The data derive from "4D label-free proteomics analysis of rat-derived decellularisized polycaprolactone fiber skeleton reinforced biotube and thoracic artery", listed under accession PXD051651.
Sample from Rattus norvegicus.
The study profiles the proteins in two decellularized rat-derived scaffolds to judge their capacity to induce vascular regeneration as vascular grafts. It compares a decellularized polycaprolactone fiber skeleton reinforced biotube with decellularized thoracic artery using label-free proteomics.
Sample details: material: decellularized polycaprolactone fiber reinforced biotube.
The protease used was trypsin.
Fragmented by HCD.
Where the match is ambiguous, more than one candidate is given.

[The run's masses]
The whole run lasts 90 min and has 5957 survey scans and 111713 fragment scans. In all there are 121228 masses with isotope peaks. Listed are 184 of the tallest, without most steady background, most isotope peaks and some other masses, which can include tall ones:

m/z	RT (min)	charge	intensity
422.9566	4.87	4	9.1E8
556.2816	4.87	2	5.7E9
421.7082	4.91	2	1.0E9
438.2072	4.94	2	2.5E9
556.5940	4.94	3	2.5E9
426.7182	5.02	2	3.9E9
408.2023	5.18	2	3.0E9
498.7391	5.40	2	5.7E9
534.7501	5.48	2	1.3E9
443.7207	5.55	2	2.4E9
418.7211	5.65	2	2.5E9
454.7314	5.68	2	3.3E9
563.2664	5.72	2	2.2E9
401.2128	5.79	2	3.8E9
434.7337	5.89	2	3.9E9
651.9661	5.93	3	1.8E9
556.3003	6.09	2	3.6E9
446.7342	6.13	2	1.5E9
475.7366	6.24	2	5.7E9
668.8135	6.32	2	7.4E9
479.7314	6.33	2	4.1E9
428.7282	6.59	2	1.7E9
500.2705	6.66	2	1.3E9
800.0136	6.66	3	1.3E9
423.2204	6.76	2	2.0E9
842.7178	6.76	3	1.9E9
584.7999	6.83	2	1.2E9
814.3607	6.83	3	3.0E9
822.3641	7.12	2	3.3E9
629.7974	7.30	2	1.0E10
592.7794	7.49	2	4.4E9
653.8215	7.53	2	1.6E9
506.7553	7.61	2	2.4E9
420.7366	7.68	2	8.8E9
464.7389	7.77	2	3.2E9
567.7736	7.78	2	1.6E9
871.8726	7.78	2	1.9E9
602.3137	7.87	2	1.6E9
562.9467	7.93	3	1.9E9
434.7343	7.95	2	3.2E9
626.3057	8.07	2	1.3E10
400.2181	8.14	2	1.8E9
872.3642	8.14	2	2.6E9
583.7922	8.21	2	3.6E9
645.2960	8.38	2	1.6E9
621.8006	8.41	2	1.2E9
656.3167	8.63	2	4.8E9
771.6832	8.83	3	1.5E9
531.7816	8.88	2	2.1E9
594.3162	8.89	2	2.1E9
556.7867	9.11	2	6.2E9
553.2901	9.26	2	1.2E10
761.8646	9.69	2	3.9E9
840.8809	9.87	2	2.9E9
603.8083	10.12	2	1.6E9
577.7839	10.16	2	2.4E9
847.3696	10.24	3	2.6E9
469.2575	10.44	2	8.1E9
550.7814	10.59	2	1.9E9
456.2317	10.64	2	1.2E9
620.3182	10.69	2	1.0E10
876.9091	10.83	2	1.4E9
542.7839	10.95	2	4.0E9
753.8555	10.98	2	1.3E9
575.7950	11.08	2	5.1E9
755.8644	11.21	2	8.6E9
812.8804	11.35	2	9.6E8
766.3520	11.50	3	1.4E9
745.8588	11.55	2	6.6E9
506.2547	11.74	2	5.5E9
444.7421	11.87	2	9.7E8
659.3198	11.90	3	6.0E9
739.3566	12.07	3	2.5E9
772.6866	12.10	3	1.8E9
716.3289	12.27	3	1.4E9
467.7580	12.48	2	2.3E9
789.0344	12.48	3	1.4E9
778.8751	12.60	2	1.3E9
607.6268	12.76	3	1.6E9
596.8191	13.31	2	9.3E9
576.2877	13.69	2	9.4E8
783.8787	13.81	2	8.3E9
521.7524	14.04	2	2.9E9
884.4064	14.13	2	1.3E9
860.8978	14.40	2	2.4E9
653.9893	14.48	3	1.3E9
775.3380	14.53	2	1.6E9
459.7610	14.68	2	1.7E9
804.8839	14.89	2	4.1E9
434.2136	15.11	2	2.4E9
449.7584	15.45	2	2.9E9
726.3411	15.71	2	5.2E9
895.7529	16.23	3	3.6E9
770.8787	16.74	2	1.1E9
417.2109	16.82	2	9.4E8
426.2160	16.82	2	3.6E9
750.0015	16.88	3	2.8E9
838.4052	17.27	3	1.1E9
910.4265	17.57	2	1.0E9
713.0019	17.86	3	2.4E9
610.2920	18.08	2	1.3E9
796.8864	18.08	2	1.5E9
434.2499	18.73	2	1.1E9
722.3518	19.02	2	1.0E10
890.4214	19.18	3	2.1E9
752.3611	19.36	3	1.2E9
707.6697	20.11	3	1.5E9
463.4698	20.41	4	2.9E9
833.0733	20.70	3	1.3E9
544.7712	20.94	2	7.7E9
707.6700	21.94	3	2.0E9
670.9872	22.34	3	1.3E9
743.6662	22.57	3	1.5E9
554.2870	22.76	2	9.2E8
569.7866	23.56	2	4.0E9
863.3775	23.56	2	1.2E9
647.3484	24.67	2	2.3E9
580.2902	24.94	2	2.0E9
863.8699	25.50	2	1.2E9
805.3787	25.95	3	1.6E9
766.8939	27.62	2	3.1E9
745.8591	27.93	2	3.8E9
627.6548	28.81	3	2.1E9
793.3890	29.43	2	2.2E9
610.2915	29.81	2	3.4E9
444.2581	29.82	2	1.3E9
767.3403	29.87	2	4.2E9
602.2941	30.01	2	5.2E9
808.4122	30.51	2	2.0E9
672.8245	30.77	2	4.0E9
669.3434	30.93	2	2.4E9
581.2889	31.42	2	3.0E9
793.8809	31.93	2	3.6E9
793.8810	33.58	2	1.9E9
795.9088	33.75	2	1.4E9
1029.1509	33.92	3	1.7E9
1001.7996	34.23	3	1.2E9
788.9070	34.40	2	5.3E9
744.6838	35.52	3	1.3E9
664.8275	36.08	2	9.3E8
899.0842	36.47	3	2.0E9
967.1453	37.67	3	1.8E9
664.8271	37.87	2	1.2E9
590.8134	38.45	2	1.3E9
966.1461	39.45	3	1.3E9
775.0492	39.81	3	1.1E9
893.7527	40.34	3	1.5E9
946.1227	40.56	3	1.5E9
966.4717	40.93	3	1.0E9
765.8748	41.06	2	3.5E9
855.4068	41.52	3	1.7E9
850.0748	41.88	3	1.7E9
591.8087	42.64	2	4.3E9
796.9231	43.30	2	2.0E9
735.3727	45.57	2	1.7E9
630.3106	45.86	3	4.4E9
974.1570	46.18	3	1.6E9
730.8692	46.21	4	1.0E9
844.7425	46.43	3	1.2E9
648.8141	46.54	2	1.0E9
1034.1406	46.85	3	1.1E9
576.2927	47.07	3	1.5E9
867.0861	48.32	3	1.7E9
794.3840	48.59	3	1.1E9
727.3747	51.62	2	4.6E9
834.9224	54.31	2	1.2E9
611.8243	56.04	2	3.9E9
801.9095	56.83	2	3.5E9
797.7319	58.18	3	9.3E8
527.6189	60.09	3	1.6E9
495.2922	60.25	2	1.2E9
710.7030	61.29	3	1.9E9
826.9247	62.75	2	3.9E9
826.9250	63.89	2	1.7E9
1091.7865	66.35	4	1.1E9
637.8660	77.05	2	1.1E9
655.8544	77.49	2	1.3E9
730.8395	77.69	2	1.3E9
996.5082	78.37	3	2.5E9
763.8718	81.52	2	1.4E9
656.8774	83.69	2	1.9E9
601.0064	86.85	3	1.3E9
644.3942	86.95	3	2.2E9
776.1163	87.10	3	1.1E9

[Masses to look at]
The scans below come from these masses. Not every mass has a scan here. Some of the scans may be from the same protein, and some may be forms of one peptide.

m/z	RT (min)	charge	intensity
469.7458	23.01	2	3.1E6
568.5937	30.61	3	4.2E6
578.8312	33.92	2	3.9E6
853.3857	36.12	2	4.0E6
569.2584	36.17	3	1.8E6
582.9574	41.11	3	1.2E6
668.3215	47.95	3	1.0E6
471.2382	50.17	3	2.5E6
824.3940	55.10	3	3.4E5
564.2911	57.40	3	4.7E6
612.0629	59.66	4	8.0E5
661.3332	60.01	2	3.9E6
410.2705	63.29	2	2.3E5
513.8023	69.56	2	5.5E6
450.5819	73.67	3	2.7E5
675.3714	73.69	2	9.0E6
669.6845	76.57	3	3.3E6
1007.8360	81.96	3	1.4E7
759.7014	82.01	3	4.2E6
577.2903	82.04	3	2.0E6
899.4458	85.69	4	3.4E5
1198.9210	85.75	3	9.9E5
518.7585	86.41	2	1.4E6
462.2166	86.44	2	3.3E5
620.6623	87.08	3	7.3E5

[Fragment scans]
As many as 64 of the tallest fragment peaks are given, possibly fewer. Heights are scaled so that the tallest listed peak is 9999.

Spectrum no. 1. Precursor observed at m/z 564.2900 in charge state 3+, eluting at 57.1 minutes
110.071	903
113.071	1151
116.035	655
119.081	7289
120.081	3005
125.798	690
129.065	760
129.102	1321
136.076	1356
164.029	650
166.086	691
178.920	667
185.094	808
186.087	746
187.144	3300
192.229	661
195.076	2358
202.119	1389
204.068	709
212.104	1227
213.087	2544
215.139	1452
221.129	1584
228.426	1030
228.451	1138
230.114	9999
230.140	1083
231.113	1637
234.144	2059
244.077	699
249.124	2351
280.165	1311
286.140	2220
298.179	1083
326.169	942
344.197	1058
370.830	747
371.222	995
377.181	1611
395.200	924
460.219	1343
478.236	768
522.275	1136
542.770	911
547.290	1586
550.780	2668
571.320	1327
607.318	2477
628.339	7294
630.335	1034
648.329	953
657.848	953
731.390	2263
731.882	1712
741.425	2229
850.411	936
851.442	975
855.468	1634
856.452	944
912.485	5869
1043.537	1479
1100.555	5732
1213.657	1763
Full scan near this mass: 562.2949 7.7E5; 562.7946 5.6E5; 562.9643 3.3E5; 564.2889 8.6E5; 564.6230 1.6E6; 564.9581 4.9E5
Candidate: TQFTIGMGNLGSHLSK (99%)
Source protein: Collagen type VI alpha 6 chain (Col6a6, D3ZL10)
Annotated peaks:
ion	m/z
imm. H	110.071
imm. F	120.081
y(1)-H2O	129.102
internal TI-CO	187.144
a(2)	202.119
b(2)-H2O	212.104
b(2)-NH3	213.087
internal TI	215.139
internal FT-CO	221.129
b(2)	230.114
internal FT-H2O	231.113
y(2)	234.144
internal FT	249.124
y(7)++	371.222
b(3)	377.181
b(4)-H2O	460.219
b(4)	478.236
y(10)++	522.275
y(11)++	550.780
y(5)	571.320
y(12)++	607.318
y(6)	628.339
b(6)-H2O	630.335
b(6)	648.329
y(13)++	657.848
y(14)++	731.390
y(7)	741.425
y(8)	855.468
y(9)	912.485
y(10)	1043.537
y(11)	1100.555
y(12)	1213.657

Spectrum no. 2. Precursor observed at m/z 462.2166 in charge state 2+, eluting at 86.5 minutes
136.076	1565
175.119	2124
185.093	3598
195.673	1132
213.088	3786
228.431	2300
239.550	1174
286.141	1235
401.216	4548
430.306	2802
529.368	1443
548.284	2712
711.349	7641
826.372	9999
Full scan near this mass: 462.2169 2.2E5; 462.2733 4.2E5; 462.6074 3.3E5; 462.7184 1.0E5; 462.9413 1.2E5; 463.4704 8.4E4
Candidate: PDYFPER (99%)
Source protein: Potassium channel tetramerization domain containing 12 (Kctd12, A0A8I5Y7I2)
Annotated peaks:
ion	m/z
imm. Y	136.076
y(1)	175.119
a(2)	185.093
b(2)	213.088
y(3)	401.216
y(4)	548.284
y(5)	711.349
y(6)	826.372

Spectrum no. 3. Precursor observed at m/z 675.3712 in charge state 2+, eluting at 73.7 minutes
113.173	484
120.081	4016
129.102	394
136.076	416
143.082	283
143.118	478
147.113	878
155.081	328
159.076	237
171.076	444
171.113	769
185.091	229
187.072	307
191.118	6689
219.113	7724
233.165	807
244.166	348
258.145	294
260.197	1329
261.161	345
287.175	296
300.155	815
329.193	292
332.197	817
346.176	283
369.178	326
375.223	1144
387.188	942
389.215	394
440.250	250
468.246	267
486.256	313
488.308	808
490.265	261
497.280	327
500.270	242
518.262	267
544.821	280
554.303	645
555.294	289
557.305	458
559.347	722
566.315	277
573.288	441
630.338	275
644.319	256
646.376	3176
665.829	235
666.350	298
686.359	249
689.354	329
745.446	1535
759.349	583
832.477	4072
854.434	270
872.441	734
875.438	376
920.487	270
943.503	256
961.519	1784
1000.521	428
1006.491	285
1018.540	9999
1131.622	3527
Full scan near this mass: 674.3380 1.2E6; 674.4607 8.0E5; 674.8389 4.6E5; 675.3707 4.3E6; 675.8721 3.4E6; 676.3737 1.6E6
Candidate: AFLGESVSALDIK (99%)
Source protein: Collagen type VI alpha 6 chain (Col6a6, D3ZL10)
Annotated peaks:
ion	m/z
imm. F	120.081
y(1)-H2O	129.102
internal LG-CO	143.118
y(1)	147.113
internal SA	159.076
internal LG	171.113
internal GE	187.072
a(2)	191.118
b(2)	219.113
internal FL-CO	233.165
internal VSA	258.145
y(2)	260.197
internal FL	261.161
internal LGE	300.155
b(3)	332.197
y(3)	375.223
internal LGES	387.188
b(4)	389.215
y(4)	488.308
a(5)	490.265
b(5)	518.262
y(11)-H2O++	557.305
y(5)	559.347
y(11)++	566.315
y(6)	646.376
y(7)	745.446
y(8)	832.477
y(9)-H2O	943.503
y(9)	961.519
y(10)-H2O	1000.521
y(10)	1018.540
y(11)	1131.622

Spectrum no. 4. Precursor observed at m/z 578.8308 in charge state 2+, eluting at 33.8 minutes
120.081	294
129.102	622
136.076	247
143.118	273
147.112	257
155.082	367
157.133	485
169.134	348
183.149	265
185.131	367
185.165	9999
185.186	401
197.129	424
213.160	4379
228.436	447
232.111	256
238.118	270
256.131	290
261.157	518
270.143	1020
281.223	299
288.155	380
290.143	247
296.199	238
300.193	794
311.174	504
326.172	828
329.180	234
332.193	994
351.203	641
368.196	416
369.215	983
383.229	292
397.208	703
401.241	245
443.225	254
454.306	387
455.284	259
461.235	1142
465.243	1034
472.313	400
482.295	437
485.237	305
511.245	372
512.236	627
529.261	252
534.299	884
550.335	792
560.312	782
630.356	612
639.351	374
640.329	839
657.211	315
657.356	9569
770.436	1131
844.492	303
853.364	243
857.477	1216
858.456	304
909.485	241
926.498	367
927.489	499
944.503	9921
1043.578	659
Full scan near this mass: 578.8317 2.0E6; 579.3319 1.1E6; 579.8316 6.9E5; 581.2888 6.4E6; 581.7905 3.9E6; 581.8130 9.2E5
Candidate: LVSSLPVEANK (99%)
Source protein: Collagen type VI alpha 6 chain (Col6a6, D3ZL10)
Annotated peaks:
ion	m/z
y(1)-H2O	129.102
y(1)	147.112
internal PV-CO	169.134
a(2)	185.165
internal PV	197.129
b(2)	213.160
y(2)	261.157
internal SSL-H2O	270.143
internal SSL	288.155
b(3)	300.193
internal PVE	326.172
y(6)++	329.180
y(3)	332.193
b(4)-H2O	369.215
internal PVEA	397.208
y(4)-H2O	443.225
y(4)	461.235
b(5)-H2O	482.295
y(5)	560.312
y(6)-H2O	639.351
y(6)-NH3	640.329
y(6)	657.356
y(7)	770.436
y(8)	857.477
y(9)-H2O	926.498
y(9)-NH3	927.489
y(9)	944.503
y(10)	1043.578

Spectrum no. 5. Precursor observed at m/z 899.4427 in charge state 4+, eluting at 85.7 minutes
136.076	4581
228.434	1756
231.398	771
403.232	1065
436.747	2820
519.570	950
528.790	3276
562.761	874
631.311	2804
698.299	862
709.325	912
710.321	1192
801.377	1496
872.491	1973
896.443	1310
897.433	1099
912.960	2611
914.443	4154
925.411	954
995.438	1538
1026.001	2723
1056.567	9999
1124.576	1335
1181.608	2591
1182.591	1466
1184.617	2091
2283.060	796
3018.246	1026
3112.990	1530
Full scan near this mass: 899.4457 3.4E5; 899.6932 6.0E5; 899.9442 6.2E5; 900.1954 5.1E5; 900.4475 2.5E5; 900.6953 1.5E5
Candidate: EGSLGDELLPLGYAEPEPQEGASAGAPSPTLDLASR (90%)
Source protein: Potassium channel tetramerization domain containing 12 (Kctd12, A0A8I5Y7I2)
Annotated peaks:
ion	m/z
imm. Y	136.076
y(8)++	436.747
y(10)++	528.790
internal PLGYAE	631.311
b(8)	801.377
y(8)	872.491
b(9)-H2O	896.443
y(19)++	912.960
b(9)	914.443
y(21)++	1026.001
y(10)	1056.567
b(11)	1124.576
b(12)	1181.608
y(12)	1184.617

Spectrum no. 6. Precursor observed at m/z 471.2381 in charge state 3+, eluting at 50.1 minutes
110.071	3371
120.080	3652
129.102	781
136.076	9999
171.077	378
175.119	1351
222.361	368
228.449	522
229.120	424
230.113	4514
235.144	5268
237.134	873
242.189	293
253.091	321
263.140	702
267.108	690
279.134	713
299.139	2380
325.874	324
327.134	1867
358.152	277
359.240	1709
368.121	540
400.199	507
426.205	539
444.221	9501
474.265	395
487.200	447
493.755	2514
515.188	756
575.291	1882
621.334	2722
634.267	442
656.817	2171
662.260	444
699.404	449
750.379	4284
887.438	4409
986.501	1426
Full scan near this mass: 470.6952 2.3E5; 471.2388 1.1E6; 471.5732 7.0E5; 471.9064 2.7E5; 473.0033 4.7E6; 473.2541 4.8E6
Candidate: VYYVHEFDALR (99%)
Source protein: Collagen type VI alpha 6 chain (Col6a6, D3ZL10)
Annotated peaks:
ion	m/z
imm. H	110.071
imm. F	120.080
imm. Y	136.076
y(1)	175.119
y(4)-NH3++	229.120
a(2)	235.144
internal VH	237.134
b(2)	263.140
internal HE	267.108
internal YY-CO	299.139
internal YY	327.134
y(3)	359.240
internal YVH	400.199
b(3)	426.205
y(7)++	444.221
y(4)	474.265
y(8)++	493.755
y(9)++	575.291
y(5)	621.334
y(10)++	656.817
y(6)	750.379
y(7)	887.438
y(8)	986.501

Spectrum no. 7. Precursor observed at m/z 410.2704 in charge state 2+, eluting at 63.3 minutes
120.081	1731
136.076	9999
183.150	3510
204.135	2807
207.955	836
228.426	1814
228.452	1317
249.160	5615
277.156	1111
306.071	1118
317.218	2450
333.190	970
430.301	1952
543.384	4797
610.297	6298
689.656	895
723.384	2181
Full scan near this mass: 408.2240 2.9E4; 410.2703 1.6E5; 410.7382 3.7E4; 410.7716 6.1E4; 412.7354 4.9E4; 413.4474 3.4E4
Candidate: YILLLGK (95%)
Source protein: Nucleolar protein 11 (Nol11, A0A0G2K1A9)
Annotated peaks:
ion	m/z
imm. Y	136.076
y(2)	204.135
a(2)	249.160
b(2)	277.156
y(3)	317.218
y(4)	430.301
y(5)	543.384

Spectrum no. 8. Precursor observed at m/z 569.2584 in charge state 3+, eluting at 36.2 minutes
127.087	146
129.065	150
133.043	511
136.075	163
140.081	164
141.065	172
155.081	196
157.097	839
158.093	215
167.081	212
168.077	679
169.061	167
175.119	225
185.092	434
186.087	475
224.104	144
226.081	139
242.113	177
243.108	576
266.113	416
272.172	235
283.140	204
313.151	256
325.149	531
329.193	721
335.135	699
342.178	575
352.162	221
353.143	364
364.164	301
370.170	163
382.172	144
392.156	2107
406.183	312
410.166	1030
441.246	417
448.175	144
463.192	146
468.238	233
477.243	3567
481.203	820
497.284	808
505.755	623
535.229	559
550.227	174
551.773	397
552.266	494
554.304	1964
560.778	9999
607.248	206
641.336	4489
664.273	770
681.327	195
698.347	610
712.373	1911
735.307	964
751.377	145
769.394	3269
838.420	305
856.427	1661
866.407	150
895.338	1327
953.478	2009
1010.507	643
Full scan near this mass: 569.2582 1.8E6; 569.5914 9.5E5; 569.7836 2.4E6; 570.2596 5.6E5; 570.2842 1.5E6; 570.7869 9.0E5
Candidate: NQVVQEIC(+57.02)AEEAC(+57.02)R (99%)
Source protein: Collagen type VI alpha 6 chain (Col6a6, D3ZL10)
Annotated peaks:
ion	m/z
imm. C(cam)	133.043
y(1)-NH3	158.093
y(2)++	168.077
y(1)	175.119
b(2)-NH3	226.081
b(2)	243.108
b(3)-NH3	325.149
b(3)	342.178
y(3)	406.183
b(4)	441.246
y(7)++	448.175
y(4)	535.229
y(5)	664.273
b(6)-NH3	681.327
b(6)	698.347
y(6)	735.307
y(7)	895.338

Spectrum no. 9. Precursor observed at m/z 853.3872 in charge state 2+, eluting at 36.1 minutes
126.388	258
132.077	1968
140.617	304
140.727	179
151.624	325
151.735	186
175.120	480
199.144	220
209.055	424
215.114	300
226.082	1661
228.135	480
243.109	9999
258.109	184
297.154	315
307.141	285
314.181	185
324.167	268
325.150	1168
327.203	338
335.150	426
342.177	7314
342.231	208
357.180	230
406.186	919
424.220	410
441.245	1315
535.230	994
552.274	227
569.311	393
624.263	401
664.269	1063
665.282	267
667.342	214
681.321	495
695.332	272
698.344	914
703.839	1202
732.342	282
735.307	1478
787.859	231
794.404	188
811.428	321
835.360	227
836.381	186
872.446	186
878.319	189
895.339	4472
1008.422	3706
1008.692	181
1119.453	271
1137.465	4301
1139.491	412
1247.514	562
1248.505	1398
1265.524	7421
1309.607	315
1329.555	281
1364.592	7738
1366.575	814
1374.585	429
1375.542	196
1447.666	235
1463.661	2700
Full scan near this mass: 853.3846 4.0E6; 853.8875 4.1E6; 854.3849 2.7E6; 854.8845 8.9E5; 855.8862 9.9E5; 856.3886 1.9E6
The same neutral mass as scan 8, at another charge and at about the same time. Recurring here: that scan's b(4), b(6), y(1), y(3), y(4), y(5), y(6) and y(7).
Candidate: NQVVQEIC(+57.02)AEEAC(+57.02)R (99%)
Source protein: Collagen type VI alpha 6 chain (Col6a6, D3ZL10)
Annotated peaks:
ion	m/z
y(1)	175.120
internal VV	199.144
a(2)	215.114
b(2)-NH3	226.082
internal QV	228.135
b(2)	243.109
internal QE	258.109
a(3)	314.181
b(3)-H2O	324.167
b(3)-NH3	325.150
internal QVV	327.203
y(2)	335.150
b(3)	342.177
y(3)	406.186
b(4)-NH3	424.220
b(4)	441.245
y(4)	535.230
b(5)-NH3	552.274
y(10)-H2O++	624.263
y(5)	664.269
b(6)-NH3	681.321
b(6)	698.344
y(6)	735.307
b(7)-NH3	794.404
b(7)	811.428
y(7)-NH3	878.319
y(7)	895.339
y(8)	1008.422
y(9)-H2O	1119.453
y(9)	1137.465
y(10)-H2O	1247.514
y(10)-NH3	1248.505
y(10)	1265.524
y(11)	1364.592
y(12)	1463.661

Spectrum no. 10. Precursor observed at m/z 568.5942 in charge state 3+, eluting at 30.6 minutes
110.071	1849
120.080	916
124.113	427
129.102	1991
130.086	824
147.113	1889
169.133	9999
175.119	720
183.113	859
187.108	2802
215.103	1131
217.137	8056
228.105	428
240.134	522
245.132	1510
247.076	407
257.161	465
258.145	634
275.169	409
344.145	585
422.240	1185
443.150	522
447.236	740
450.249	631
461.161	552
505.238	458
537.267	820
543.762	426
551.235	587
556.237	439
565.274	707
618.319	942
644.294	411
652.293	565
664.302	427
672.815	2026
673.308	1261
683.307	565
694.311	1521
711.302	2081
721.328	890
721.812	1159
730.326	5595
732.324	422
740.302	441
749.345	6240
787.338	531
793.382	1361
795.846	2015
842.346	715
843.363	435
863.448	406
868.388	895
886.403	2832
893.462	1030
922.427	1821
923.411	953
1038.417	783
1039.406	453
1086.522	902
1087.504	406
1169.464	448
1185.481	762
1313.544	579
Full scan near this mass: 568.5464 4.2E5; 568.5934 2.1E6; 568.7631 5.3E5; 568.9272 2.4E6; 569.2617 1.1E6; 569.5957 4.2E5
Candidate: LMDGSNSIHPDDFQK (99%)
Source protein: Collagen type VI alpha 6 chain (Col6a6, D3ZL10)
Annotated peaks:
ion	m/z
imm. H	110.071
imm. F	120.080
y(1)-H2O	129.102
y(1)-NH3	130.086
y(1)	147.113
a(2)	217.137
b(2)	245.132
internal MD	247.076
y(2)-H2O	257.161
y(2)-NH3	258.145
y(2)	275.169
y(3)	422.240
y(4)	537.267
y(9)++	543.762
y(5)	652.293
y(12)-NH3++	664.302
y(12)++	672.815
y(13)-NH3++	721.812
y(13)++	730.326
y(6)-NH3	732.324
y(6)	749.345
y(14)-NH3++	787.338
y(14)++	795.846
y(7)-H2O	868.388
y(7)	886.403
y(9)	1086.522

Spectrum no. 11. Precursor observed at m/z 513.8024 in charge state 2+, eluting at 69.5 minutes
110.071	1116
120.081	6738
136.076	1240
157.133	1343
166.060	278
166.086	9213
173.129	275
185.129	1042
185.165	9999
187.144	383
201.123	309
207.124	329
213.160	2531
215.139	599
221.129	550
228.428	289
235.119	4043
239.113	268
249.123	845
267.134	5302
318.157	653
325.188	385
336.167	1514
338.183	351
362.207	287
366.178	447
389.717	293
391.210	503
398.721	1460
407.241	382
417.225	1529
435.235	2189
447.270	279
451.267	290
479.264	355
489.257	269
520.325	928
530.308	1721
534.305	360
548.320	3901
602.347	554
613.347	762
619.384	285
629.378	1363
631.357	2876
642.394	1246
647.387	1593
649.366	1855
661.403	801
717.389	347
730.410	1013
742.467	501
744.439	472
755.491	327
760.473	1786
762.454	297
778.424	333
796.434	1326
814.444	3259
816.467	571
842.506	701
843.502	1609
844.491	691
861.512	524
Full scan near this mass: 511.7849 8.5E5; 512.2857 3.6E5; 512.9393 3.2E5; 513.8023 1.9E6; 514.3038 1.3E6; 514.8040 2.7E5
Candidate: LVPHTVLTF (99%)
Source protein: Mitochondrial dicarboxylate carrier (Slc25a10, O89035)
Annotated peaks:
ion	m/z
imm. H	110.071
imm. F	120.081
y(1)	166.086
internal TV-CO	173.129
a(2)	185.165
internal LT-CO	187.144
internal TV	201.123
internal PH-CO	207.124
b(2)	213.160
internal LT	215.139
internal PH	235.119
internal HT	239.113
y(2)-H2O	249.123
y(2)	267.134
internal PHT-H2O	318.157
internal PHT	336.167
internal HTV	338.183
y(3)-H2O	362.207
y(7)-H2O++	398.721
internal VPHT	435.235
b(4)	447.270
internal HTVL	451.267
a(5)	520.325
b(5)-H2O	530.308
b(5)	548.320
b(6)-H2O	629.378
b(6)	647.387
internal PHTVLT	649.366
y(6)	717.389
b(7)-H2O	742.467
b(7)	760.473
y(7)-H2O	796.434
y(7)	814.444
b(8)-H2O	843.502
b(8)	861.512

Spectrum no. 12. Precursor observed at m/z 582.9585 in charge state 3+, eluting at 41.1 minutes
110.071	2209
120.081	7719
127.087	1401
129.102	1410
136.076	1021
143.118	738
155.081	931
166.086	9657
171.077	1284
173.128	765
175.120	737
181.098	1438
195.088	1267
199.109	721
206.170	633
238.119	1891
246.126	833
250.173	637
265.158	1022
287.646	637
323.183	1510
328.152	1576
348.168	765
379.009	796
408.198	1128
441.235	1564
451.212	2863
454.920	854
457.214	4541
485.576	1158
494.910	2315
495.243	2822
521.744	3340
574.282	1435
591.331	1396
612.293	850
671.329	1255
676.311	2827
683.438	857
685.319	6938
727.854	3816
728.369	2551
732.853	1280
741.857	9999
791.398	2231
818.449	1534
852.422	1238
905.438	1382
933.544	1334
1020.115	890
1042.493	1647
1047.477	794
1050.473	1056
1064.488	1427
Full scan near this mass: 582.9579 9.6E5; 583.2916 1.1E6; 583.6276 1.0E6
Candidate: HGKPEC(+57.02)PVHPTELVF (99%)
Source protein: Collagen type VI alpha 6 chain (Col6a6, D3ZL10)
Annotated peaks:
ion	m/z
imm. H	110.071
imm. F	120.081
y(1)	166.086
internal PT-H2O	181.098
b(2)	195.088
internal PT	199.109
y(2)	265.158
b(3)	323.183
internal PTE	328.152
internal PTEL	441.235
b(9)++	521.744
b(11)-NH3++	612.293
b(12)-H2O++	676.311
b(12)++	685.319
b(13)-H2O++	732.853
b(13)++	741.857
b(14)++	791.398
b(8)	905.438
b(9)	1042.493

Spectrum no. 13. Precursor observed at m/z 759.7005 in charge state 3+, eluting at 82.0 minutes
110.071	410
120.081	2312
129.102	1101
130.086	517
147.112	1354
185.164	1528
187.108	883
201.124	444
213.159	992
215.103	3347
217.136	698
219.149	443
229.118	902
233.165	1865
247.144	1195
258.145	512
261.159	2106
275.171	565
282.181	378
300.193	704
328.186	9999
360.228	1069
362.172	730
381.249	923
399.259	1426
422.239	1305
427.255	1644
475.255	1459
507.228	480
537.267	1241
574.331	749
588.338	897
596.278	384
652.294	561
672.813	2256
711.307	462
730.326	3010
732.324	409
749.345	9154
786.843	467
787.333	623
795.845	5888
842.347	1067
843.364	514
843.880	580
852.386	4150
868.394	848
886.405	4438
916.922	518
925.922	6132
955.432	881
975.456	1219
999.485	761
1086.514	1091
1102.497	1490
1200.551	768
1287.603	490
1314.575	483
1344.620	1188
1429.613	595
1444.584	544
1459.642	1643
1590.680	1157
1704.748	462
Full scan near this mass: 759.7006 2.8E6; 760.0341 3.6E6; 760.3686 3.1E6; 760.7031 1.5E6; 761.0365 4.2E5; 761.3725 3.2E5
Relative to scan 10, the neutral mass is about 573.32 Da heavier. Recurring here: scan 10's y(4), y(5), y(6), y(7), y(9), y(12)++, y(13)++ and y(14)++.
Candidate: VDLVFLMDGSNSIHPDDFQK (99%)
Source protein: Collagen type VI alpha 6 chain (Col6a6, D3ZL10)
Annotated peaks:
ion	m/z
imm. H	110.071
imm. F	120.081
y(1)-H2O	129.102
y(1)-NH3	130.086
y(1)	147.112
internal LV-CO	185.164
a(2)	187.108
internal SI	201.124
internal LV	213.159
b(2)	215.103
internal VF-CO	219.149
internal DL	229.118
internal FL-CO	233.165
internal VF	247.144
y(2)-NH3	258.145
internal FL	261.159
y(2)	275.171
a(3)	300.193
b(3)	328.186
internal LVF	360.228
a(4)	399.259
y(3)	422.239
b(4)	427.255
internal DLVF	475.255
internal FLMD	507.228
y(4)	537.267
y(5)	652.294
y(12)++	672.813
y(13)++	730.326
y(6)-NH3	732.324
y(6)	749.345
y(14)-H2O++	786.843
y(14)-NH3++	787.333
y(14)++	795.845
y(15)-NH3++	843.880
y(15)++	852.386
y(7)-H2O	868.394
y(7)	886.405
y(16)-H2O++	916.922
y(16)++	925.922
y(17)++	975.456
y(8)	999.485
y(9)	1086.514
y(11)	1287.603
y(12)	1344.620
y(13)	1459.642
y(14)	1590.680

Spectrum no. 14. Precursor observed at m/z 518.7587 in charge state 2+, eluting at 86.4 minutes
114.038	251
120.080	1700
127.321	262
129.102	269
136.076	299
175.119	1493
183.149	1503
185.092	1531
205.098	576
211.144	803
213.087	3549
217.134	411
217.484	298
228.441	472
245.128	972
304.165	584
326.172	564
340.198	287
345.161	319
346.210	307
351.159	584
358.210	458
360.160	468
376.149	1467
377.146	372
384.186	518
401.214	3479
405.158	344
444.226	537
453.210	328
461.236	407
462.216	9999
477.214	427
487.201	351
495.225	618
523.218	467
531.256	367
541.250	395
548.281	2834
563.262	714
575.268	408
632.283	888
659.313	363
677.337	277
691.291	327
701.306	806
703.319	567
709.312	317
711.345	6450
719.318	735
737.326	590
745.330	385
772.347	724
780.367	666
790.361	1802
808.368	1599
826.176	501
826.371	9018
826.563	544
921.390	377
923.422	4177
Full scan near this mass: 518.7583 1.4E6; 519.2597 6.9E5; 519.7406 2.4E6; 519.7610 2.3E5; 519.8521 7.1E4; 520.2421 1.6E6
Against scan 2, the neutral mass is about 113.08 Da heavier. Shared peaks include scan 2's y(1), y(3), y(4), y(5) and y(6). Moved by the same mass: scan 2's b(2) to 326.172 (b(3) here).
Candidate: LPDYFPER (99%)
Source protein: Potassium channel tetramerization domain containing 12 (Kctd12, A0A8I5Y7I2)
Annotated peaks:
ion	m/z
imm. F	120.080
imm. Y	136.076
y(1)	175.119
a(2)	183.149
internal PD-CO	185.092
b(2)	211.144
internal PD	213.087
internal FP-CO	217.134
internal FP	245.128
b(3)	326.172
internal PDY	376.149
y(3)-NH3	384.186
y(3)	401.214
y(7)-H2O++	453.210
y(7)++	462.216
internal PDYF	523.218
y(4)-NH3	531.256
y(4)	548.281
y(5)	711.345
y(6)-H2O	808.368
y(6)	826.371
y(7)	923.422

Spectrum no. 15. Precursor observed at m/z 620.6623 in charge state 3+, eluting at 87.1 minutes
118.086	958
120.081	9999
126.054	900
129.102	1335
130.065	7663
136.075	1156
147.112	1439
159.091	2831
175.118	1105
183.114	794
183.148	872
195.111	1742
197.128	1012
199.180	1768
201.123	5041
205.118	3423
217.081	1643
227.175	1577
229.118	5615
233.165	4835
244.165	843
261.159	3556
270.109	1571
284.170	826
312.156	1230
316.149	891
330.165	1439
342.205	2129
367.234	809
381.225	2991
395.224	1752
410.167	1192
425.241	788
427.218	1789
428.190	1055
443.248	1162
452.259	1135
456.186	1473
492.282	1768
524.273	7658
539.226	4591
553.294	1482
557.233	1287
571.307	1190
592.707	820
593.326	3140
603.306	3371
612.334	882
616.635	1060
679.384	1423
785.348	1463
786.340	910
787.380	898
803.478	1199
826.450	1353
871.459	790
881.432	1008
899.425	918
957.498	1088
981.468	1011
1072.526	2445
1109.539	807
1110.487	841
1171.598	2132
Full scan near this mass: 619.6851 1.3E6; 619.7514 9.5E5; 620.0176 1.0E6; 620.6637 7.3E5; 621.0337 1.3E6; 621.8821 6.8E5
Candidate: IFLSEVVDMFNIAPHK (99%)
Source protein: Collagen type VI alpha 6 chain (Col6a6, D3ZL10)
Annotated peaks:
ion	m/z
imm. F	120.081
y(1)-H2O	129.102
y(1)	147.112
a(2)	233.165
b(2)	261.159
y(2)	284.170
internal LSE-H2O	312.156
internal SEV	316.149
internal LSE	330.165
y(3)	381.225
y(4)	452.259
y(6)	679.384
y(7)	826.450
y(8)	957.498
y(9)	1072.526
y(10)	1171.598

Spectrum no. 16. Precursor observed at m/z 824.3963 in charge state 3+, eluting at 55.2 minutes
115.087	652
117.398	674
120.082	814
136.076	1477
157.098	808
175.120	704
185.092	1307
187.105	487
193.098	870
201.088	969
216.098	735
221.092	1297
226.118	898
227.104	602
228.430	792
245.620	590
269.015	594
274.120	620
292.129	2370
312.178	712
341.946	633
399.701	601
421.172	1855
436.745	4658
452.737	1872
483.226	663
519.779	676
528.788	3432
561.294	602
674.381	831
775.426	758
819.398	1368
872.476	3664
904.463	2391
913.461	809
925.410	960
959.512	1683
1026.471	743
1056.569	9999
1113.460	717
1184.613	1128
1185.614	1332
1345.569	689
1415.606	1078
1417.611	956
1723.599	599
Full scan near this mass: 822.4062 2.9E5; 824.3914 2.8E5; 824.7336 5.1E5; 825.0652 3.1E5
Relative to scan 5, this peptide measures about 1123.57 Da lighter. The peaks in common include that scan's y(8), y(8)++, y(10), y(10)++ and y(12).
Candidate: GYAEPEPQEGASAGAPSPTLDLASR (90%)
Source protein: Potassium channel tetramerization domain containing 12 (Kctd12, A0A8I5Y7I2)
Annotated peaks:
ion	m/z
imm. Y	136.076
internal PS-CO	157.098
y(1)	175.120
internal PS	185.092
a(2)	193.098
internal AE	201.088
internal GAS	216.098
b(2)	221.092
internal PQ	226.118
internal EP	227.104
b(3)-H2O	274.120
b(3)	292.129
b(4)	421.172
y(8)++	436.745
y(10)-H2O++	519.779
y(10)++	528.788
y(5)	561.294
y(6)	674.381
y(7)	775.426
y(8)	872.476
y(9)	959.512
y(10)	1056.569
y(12)	1184.613
y(12) isotope	1185.614
b(15)	1415.606

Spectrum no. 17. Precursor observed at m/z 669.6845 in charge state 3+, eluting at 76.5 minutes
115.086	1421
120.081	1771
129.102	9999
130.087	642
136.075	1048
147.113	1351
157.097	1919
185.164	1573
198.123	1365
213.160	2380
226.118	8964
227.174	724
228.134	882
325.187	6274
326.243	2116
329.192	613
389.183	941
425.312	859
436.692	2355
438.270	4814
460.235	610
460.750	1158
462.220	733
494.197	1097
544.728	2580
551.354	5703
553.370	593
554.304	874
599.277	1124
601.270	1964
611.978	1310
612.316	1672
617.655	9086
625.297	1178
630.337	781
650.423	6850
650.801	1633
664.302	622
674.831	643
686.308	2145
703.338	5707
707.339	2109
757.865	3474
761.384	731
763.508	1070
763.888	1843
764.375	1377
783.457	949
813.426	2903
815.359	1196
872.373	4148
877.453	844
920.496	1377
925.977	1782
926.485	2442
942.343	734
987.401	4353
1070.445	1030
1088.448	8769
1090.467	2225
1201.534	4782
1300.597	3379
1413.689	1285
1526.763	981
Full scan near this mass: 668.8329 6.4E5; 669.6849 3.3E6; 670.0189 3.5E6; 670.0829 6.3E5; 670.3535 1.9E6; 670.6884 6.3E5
Candidate: GVPQVLIVITDGESHDAEK (99%)
Source protein: Collagen type VI alpha 6 chain (Col6a6, D3ZL10)
Annotated peaks:
ion	m/z
a(2)	129.102
y(1)-NH3	130.087
y(1)	147.113
b(2)	157.097
internal VL-CO	185.164
internal PQ-CO	198.123
internal VL	213.160
internal PQ	226.118
internal LI	227.174
internal QV	228.134
internal VPQ	325.187
internal VLI	326.243
internal VLIV	425.312
y(8)++	436.692
internal PQVL	438.270
y(4)	462.220
y(9)++	494.197
y(10)++	544.728
internal PQVLI	551.354
y(5)	599.277
y(11)++	601.270
y(17)+++	617.655
internal PQVLIV	650.423
y(12)++	650.801
y(6)	686.308
y(13)++	707.339
y(14)++	763.888
y(15)++	813.426
y(7)	815.359
y(8)	872.373
y(16)++	877.453
y(17)++	925.977
y(17)++ isotope	926.485
y(9)	987.401
y(10)-H2O	1070.445
y(10)	1088.448
y(11)	1201.534
y(12)	1300.597
y(13)	1413.689
y(14)	1526.763

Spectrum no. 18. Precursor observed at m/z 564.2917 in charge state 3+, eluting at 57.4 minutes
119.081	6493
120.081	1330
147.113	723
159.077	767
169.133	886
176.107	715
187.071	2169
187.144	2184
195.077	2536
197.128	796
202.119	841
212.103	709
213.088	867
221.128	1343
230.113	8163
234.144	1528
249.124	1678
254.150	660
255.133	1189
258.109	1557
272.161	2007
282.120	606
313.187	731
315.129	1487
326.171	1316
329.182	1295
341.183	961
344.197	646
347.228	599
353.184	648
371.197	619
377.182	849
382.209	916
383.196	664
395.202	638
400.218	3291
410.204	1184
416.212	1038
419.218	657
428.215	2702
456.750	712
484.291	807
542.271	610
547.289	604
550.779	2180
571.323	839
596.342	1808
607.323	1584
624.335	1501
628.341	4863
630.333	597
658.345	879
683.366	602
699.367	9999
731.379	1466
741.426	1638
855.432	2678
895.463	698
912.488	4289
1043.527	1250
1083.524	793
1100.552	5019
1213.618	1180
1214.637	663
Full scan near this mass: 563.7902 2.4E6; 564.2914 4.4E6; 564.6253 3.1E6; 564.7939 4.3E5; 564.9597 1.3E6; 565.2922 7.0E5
The same precursor as scan 1 and at about the same time. Shared peaks include scan 1's y(6), y(7), y(9), y(10), y(11), y(11)++, y(12)++ and y(14)++.
Candidate: TQFTIGMGNLGSHLSK (99%)
Source protein: Collagen type VI alpha 6 chain (Col6a6, D3ZL10)
Annotated peaks:
ion	m/z
imm. F	120.081
y(1)	147.113
a(2)	202.119
b(2)-H2O	212.103
b(2)-NH3	213.088
internal FT-CO	221.128
b(2)	230.113
y(2)	234.144
internal FT	249.124
internal TIG-H2O	254.150
internal TIG	272.161
internal GSH	282.120
y(3)	347.228
b(3)	377.182
internal LGSH	395.202
y(9)++	456.750
y(4)	484.291
y(11)-NH3++	542.271
y(11)++	550.779
y(5)	571.323
y(12)++	607.323
y(6)	628.341
y(14)++	731.379
y(7)	741.426
y(9)-NH3	895.463
y(9)	912.488
y(10)	1043.527
y(11)-NH3	1083.524
y(11)	1100.552

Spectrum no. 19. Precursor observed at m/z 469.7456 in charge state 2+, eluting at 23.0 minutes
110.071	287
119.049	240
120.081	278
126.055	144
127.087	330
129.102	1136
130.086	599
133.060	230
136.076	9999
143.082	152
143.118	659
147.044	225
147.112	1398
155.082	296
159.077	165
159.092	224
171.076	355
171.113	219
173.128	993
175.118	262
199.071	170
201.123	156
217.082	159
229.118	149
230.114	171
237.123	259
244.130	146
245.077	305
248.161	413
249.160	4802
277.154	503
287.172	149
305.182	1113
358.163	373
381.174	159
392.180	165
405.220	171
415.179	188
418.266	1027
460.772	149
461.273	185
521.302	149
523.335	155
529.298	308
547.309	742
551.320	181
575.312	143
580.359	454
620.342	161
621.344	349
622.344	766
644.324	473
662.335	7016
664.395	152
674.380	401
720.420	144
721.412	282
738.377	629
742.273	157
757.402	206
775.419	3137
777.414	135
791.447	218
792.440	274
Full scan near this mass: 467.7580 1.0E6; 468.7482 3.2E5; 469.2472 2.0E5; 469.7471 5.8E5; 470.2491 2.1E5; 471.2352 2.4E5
Candidate: YLDELGTK (99%)
Source protein: Collagen type VI alpha 6 chain (Col6a6, D3ZL10)
Annotated peaks:
ion	m/z
y(1)-H2O	129.102
y(1)-NH3	130.086
imm. Y	136.076
internal LG-CO	143.118
y(1)	147.112
internal GT	159.077
internal LG	171.113
y(4)-NH3++	201.123
internal DE-CO	217.082
internal LD	229.118
internal DE	245.077
y(2)	248.161
a(2)	249.160
b(2)	277.154
y(3)-H2O	287.172
y(3)	305.182
internal LDE	358.163
b(3)	392.180
internal DELG	415.179
y(4)	418.266
y(5)-H2O	529.298
y(5)	547.309
y(6)-H2O	644.324
y(6)	662.335
y(7)-H2O	757.402
y(7)	775.419

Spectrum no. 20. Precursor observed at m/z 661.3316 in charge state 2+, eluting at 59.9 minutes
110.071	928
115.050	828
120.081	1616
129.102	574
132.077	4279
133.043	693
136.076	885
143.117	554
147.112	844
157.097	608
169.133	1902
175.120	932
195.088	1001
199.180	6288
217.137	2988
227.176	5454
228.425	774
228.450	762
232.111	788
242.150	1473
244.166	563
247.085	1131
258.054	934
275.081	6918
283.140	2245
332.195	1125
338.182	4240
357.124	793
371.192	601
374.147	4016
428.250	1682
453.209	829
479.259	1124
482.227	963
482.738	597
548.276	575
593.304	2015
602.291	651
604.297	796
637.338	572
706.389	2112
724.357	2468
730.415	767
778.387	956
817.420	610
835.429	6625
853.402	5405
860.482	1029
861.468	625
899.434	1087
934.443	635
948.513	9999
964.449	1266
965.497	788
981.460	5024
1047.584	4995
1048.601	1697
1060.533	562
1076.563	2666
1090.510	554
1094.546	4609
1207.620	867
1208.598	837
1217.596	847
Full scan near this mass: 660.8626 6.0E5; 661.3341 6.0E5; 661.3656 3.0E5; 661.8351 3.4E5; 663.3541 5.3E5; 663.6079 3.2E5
Candidate: NC(+57.02)VIELNFGQK (99%)
Source protein: Heterogeneous nuclear ribonucleoprotein U-like protein 2 (Hnrnpul2, A6HZV0)
Annotated peaks:
ion	m/z
imm. F	120.081
y(1)-H2O	129.102
imm. C(cam)	133.043
y(1)	147.112
a(2)	247.085
b(2)-NH3	258.054
b(2)	275.081
y(3)	332.195
b(3)-NH3	357.124
b(3)	374.147
y(4)	479.259
y(5)	593.304
y(6)	706.389
y(7)-H2O	817.420
y(7)	835.429
y(8)	948.513
y(9)	1047.584
y(10)	1207.620

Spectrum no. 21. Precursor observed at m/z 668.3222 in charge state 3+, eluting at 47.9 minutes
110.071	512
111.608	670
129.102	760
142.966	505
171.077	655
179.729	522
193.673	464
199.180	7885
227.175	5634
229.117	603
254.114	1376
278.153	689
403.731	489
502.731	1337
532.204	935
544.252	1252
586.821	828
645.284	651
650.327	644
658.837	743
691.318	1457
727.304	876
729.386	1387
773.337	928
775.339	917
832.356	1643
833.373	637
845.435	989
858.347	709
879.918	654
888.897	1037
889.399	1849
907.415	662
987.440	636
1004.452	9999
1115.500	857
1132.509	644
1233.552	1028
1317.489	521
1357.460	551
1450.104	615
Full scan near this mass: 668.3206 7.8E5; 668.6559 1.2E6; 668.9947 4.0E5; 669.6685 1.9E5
Candidate: LLIDGSGNTQPTDFHEMK (99%)
Source protein: Collagen type VI alpha 6 chain (Col6a6, D3ZL10)
Annotated peaks:
ion	m/z
imm. H	110.071
y(1)-H2O	129.102
a(2)	199.180
b(2)	227.175
internal ID	229.117
y(2)	278.153
y(8)++	502.731
y(4)	544.252
y(5)	691.318
internal PTDFHE	727.304
y(15)++	832.356
y(16)++	888.897
y(7)-H2O	889.399
y(8)	1004.452
y(9)	1132.509
y(10)	1233.552

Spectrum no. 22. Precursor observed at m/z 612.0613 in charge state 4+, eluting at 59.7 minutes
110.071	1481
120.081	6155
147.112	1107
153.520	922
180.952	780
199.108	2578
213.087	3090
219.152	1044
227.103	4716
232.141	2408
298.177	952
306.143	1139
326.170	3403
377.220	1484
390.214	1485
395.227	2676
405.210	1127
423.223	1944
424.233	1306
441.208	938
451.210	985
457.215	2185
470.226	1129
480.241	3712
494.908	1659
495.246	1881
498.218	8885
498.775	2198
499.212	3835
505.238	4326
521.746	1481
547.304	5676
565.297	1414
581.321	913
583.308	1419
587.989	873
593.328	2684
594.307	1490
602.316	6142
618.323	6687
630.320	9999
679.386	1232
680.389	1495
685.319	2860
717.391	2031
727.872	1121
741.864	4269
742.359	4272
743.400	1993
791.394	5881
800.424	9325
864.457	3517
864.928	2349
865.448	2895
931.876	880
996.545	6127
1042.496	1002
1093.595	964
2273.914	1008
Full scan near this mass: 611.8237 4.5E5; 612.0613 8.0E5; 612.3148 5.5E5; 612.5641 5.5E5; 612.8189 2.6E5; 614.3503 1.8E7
Compared with scan 12, the neutral mass is about 698.36 Da heavier. Shared peaks include that scan's b(9), b(9)++, b(12)++, b(13)++ and b(14)++. Moved by the same mass: scan 12's y(1) to 864.457 (y(7) here).
Candidate: HGKPEC(+57.02)PVHPTELVFVLDQSR (90%)
Source protein: Collagen type VI alpha 6 chain (Col6a6, D3ZL10)
Annotated peaks:
ion	m/z
imm. H	110.071
imm. F	120.081
y(3)	390.214
b(12)+++	457.215
b(13)+++	494.908
b(13)+++ isotope	495.246
y(4)	505.238
b(9)++	521.746
y(14)+++	547.304
y(5)	618.323
b(12)++	685.319
y(6)	717.391
b(13)++	741.864
b(13)++ isotope	742.359
b(14)++	791.394
y(7)	864.457
b(15)++	864.928
b(9)	1042.496

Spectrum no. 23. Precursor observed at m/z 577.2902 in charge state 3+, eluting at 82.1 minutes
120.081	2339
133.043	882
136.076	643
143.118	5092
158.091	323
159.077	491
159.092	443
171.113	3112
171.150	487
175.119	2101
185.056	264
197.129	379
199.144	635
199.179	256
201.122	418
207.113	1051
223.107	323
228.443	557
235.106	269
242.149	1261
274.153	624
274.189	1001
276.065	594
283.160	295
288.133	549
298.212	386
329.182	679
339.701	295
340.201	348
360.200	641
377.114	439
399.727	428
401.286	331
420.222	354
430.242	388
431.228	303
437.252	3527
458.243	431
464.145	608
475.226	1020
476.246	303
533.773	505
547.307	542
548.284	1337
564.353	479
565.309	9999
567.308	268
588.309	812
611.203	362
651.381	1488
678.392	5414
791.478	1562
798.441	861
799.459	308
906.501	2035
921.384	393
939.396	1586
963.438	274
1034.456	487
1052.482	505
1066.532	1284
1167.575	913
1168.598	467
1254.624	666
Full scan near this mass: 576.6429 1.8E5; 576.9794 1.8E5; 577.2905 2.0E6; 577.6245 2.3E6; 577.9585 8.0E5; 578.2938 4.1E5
Candidate: GLASFSTC(+57.02)DLIQYVR (99%)
Source protein: Collagen type VI alpha 6 chain (Col6a6, D3ZL10)
Annotated peaks:
ion	m/z
imm. F	120.081
imm. C(cam)	133.043
imm. Y	136.076
a(2)	143.118
y(1)-NH3	158.091
internal AS	159.077
b(2)	171.113
y(1)	175.119
internal SF-CO	207.113
internal SF	235.106
b(3)	242.149
y(2)	274.189
internal C(+57.02)D	276.065
y(4)++	283.160
b(4)	329.182
y(5)++	339.701
internal TC(+57.02)D	377.114
y(3)-NH3	420.222
y(3)	437.252
b(5)-H2O	458.243
internal STC(+57.02)D	464.145
b(5)	476.246
y(8)++	533.773
y(4)-NH3	548.284
y(4)	565.309
y(5)	678.392
y(6)	791.478
y(7)	906.501
b(9)-H2O	921.384
b(9)	939.396
b(10)-H2O	1034.456
b(10)	1052.482
y(8)	1066.532
y(9)	1167.575
y(10)	1254.624

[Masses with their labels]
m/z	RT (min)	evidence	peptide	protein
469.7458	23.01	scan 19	YLDELGTK	Col6a6
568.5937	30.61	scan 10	LMDGSNSIHPDDFQK	Col6a6
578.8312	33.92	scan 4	LVSSLPVEANK	Col6a6
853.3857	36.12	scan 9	NQVVQEIC(+57.02)AEEAC(+57.02)R	Col6a6
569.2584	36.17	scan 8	NQVVQEIC(+57.02)AEEAC(+57.02)R	Col6a6
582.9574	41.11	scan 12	HGKPEC(+57.02)PVHPTELVF	Col6a6
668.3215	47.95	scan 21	LLIDGSGNTQPTDFHEMK	Col6a6
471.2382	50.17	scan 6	VYYVHEFDALR	Col6a6
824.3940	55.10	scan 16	GYAEPEPQEGASAGAPSPTLDLASR	Kctd12
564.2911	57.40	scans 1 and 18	TQFTIGMGNLGSHLSK	Col6a6
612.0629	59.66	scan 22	HGKPEC(+57.02)PVHPTELVFVLDQSR	Col6a6
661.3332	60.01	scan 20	NC(+57.02)VIELNFGQK	Hnrnpul2
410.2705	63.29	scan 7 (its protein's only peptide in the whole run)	YILLLGK	Nol11 (rests on one peptide)
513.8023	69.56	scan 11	LVPHTVLTF	Slc25a10
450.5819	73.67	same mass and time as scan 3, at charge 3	AFLGESVSALDIK	Col6a6
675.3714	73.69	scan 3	AFLGESVSALDIK	Col6a6
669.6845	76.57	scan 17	GVPQVLIVITDGESHDAEK	Col6a6
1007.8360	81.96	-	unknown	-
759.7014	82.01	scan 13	VDLVFLMDGSNSIHPDDFQK	Col6a6
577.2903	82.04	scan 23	GLASFSTC(+57.02)DLIQYVR	Col6a6
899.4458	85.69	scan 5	EGSLGDELLPLGYAEPEPQEGASAGAPSPTLDLASR	Kctd12
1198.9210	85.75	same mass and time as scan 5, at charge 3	EGSLGDELLPLGYAEPEPQEGASAGAPSPTLDLASR	Kctd12
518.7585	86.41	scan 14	LPDYFPER	Kctd12
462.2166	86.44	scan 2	PDYFPER	Kctd12
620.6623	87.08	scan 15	IFLSEVVDMFNIAPHK	Col6a6

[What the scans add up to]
- Scans 1, 3, 4, 6, 8, 9, 10, 12, 13, 15, 17, 18, 19, 21, 22 and 23: 14 peptides of Collagen type VI alpha 6 chain (Col6a6, D3ZL10). These scans cover residues 52-62, 249-261, 438-471, 589-599, 603-616, 861-868, 909-927, 998-1017, 1357-1372, 1724-1738 and 1745-1765 of its 2264 residues.
- Scans 2, 5, 14 and 16: 4 peptides of Potassium channel tetramerization domain containing 12 (Kctd12, A0A8I5Y7I2). These scans cover residues 103-110 and 151-186 of its 327 residues.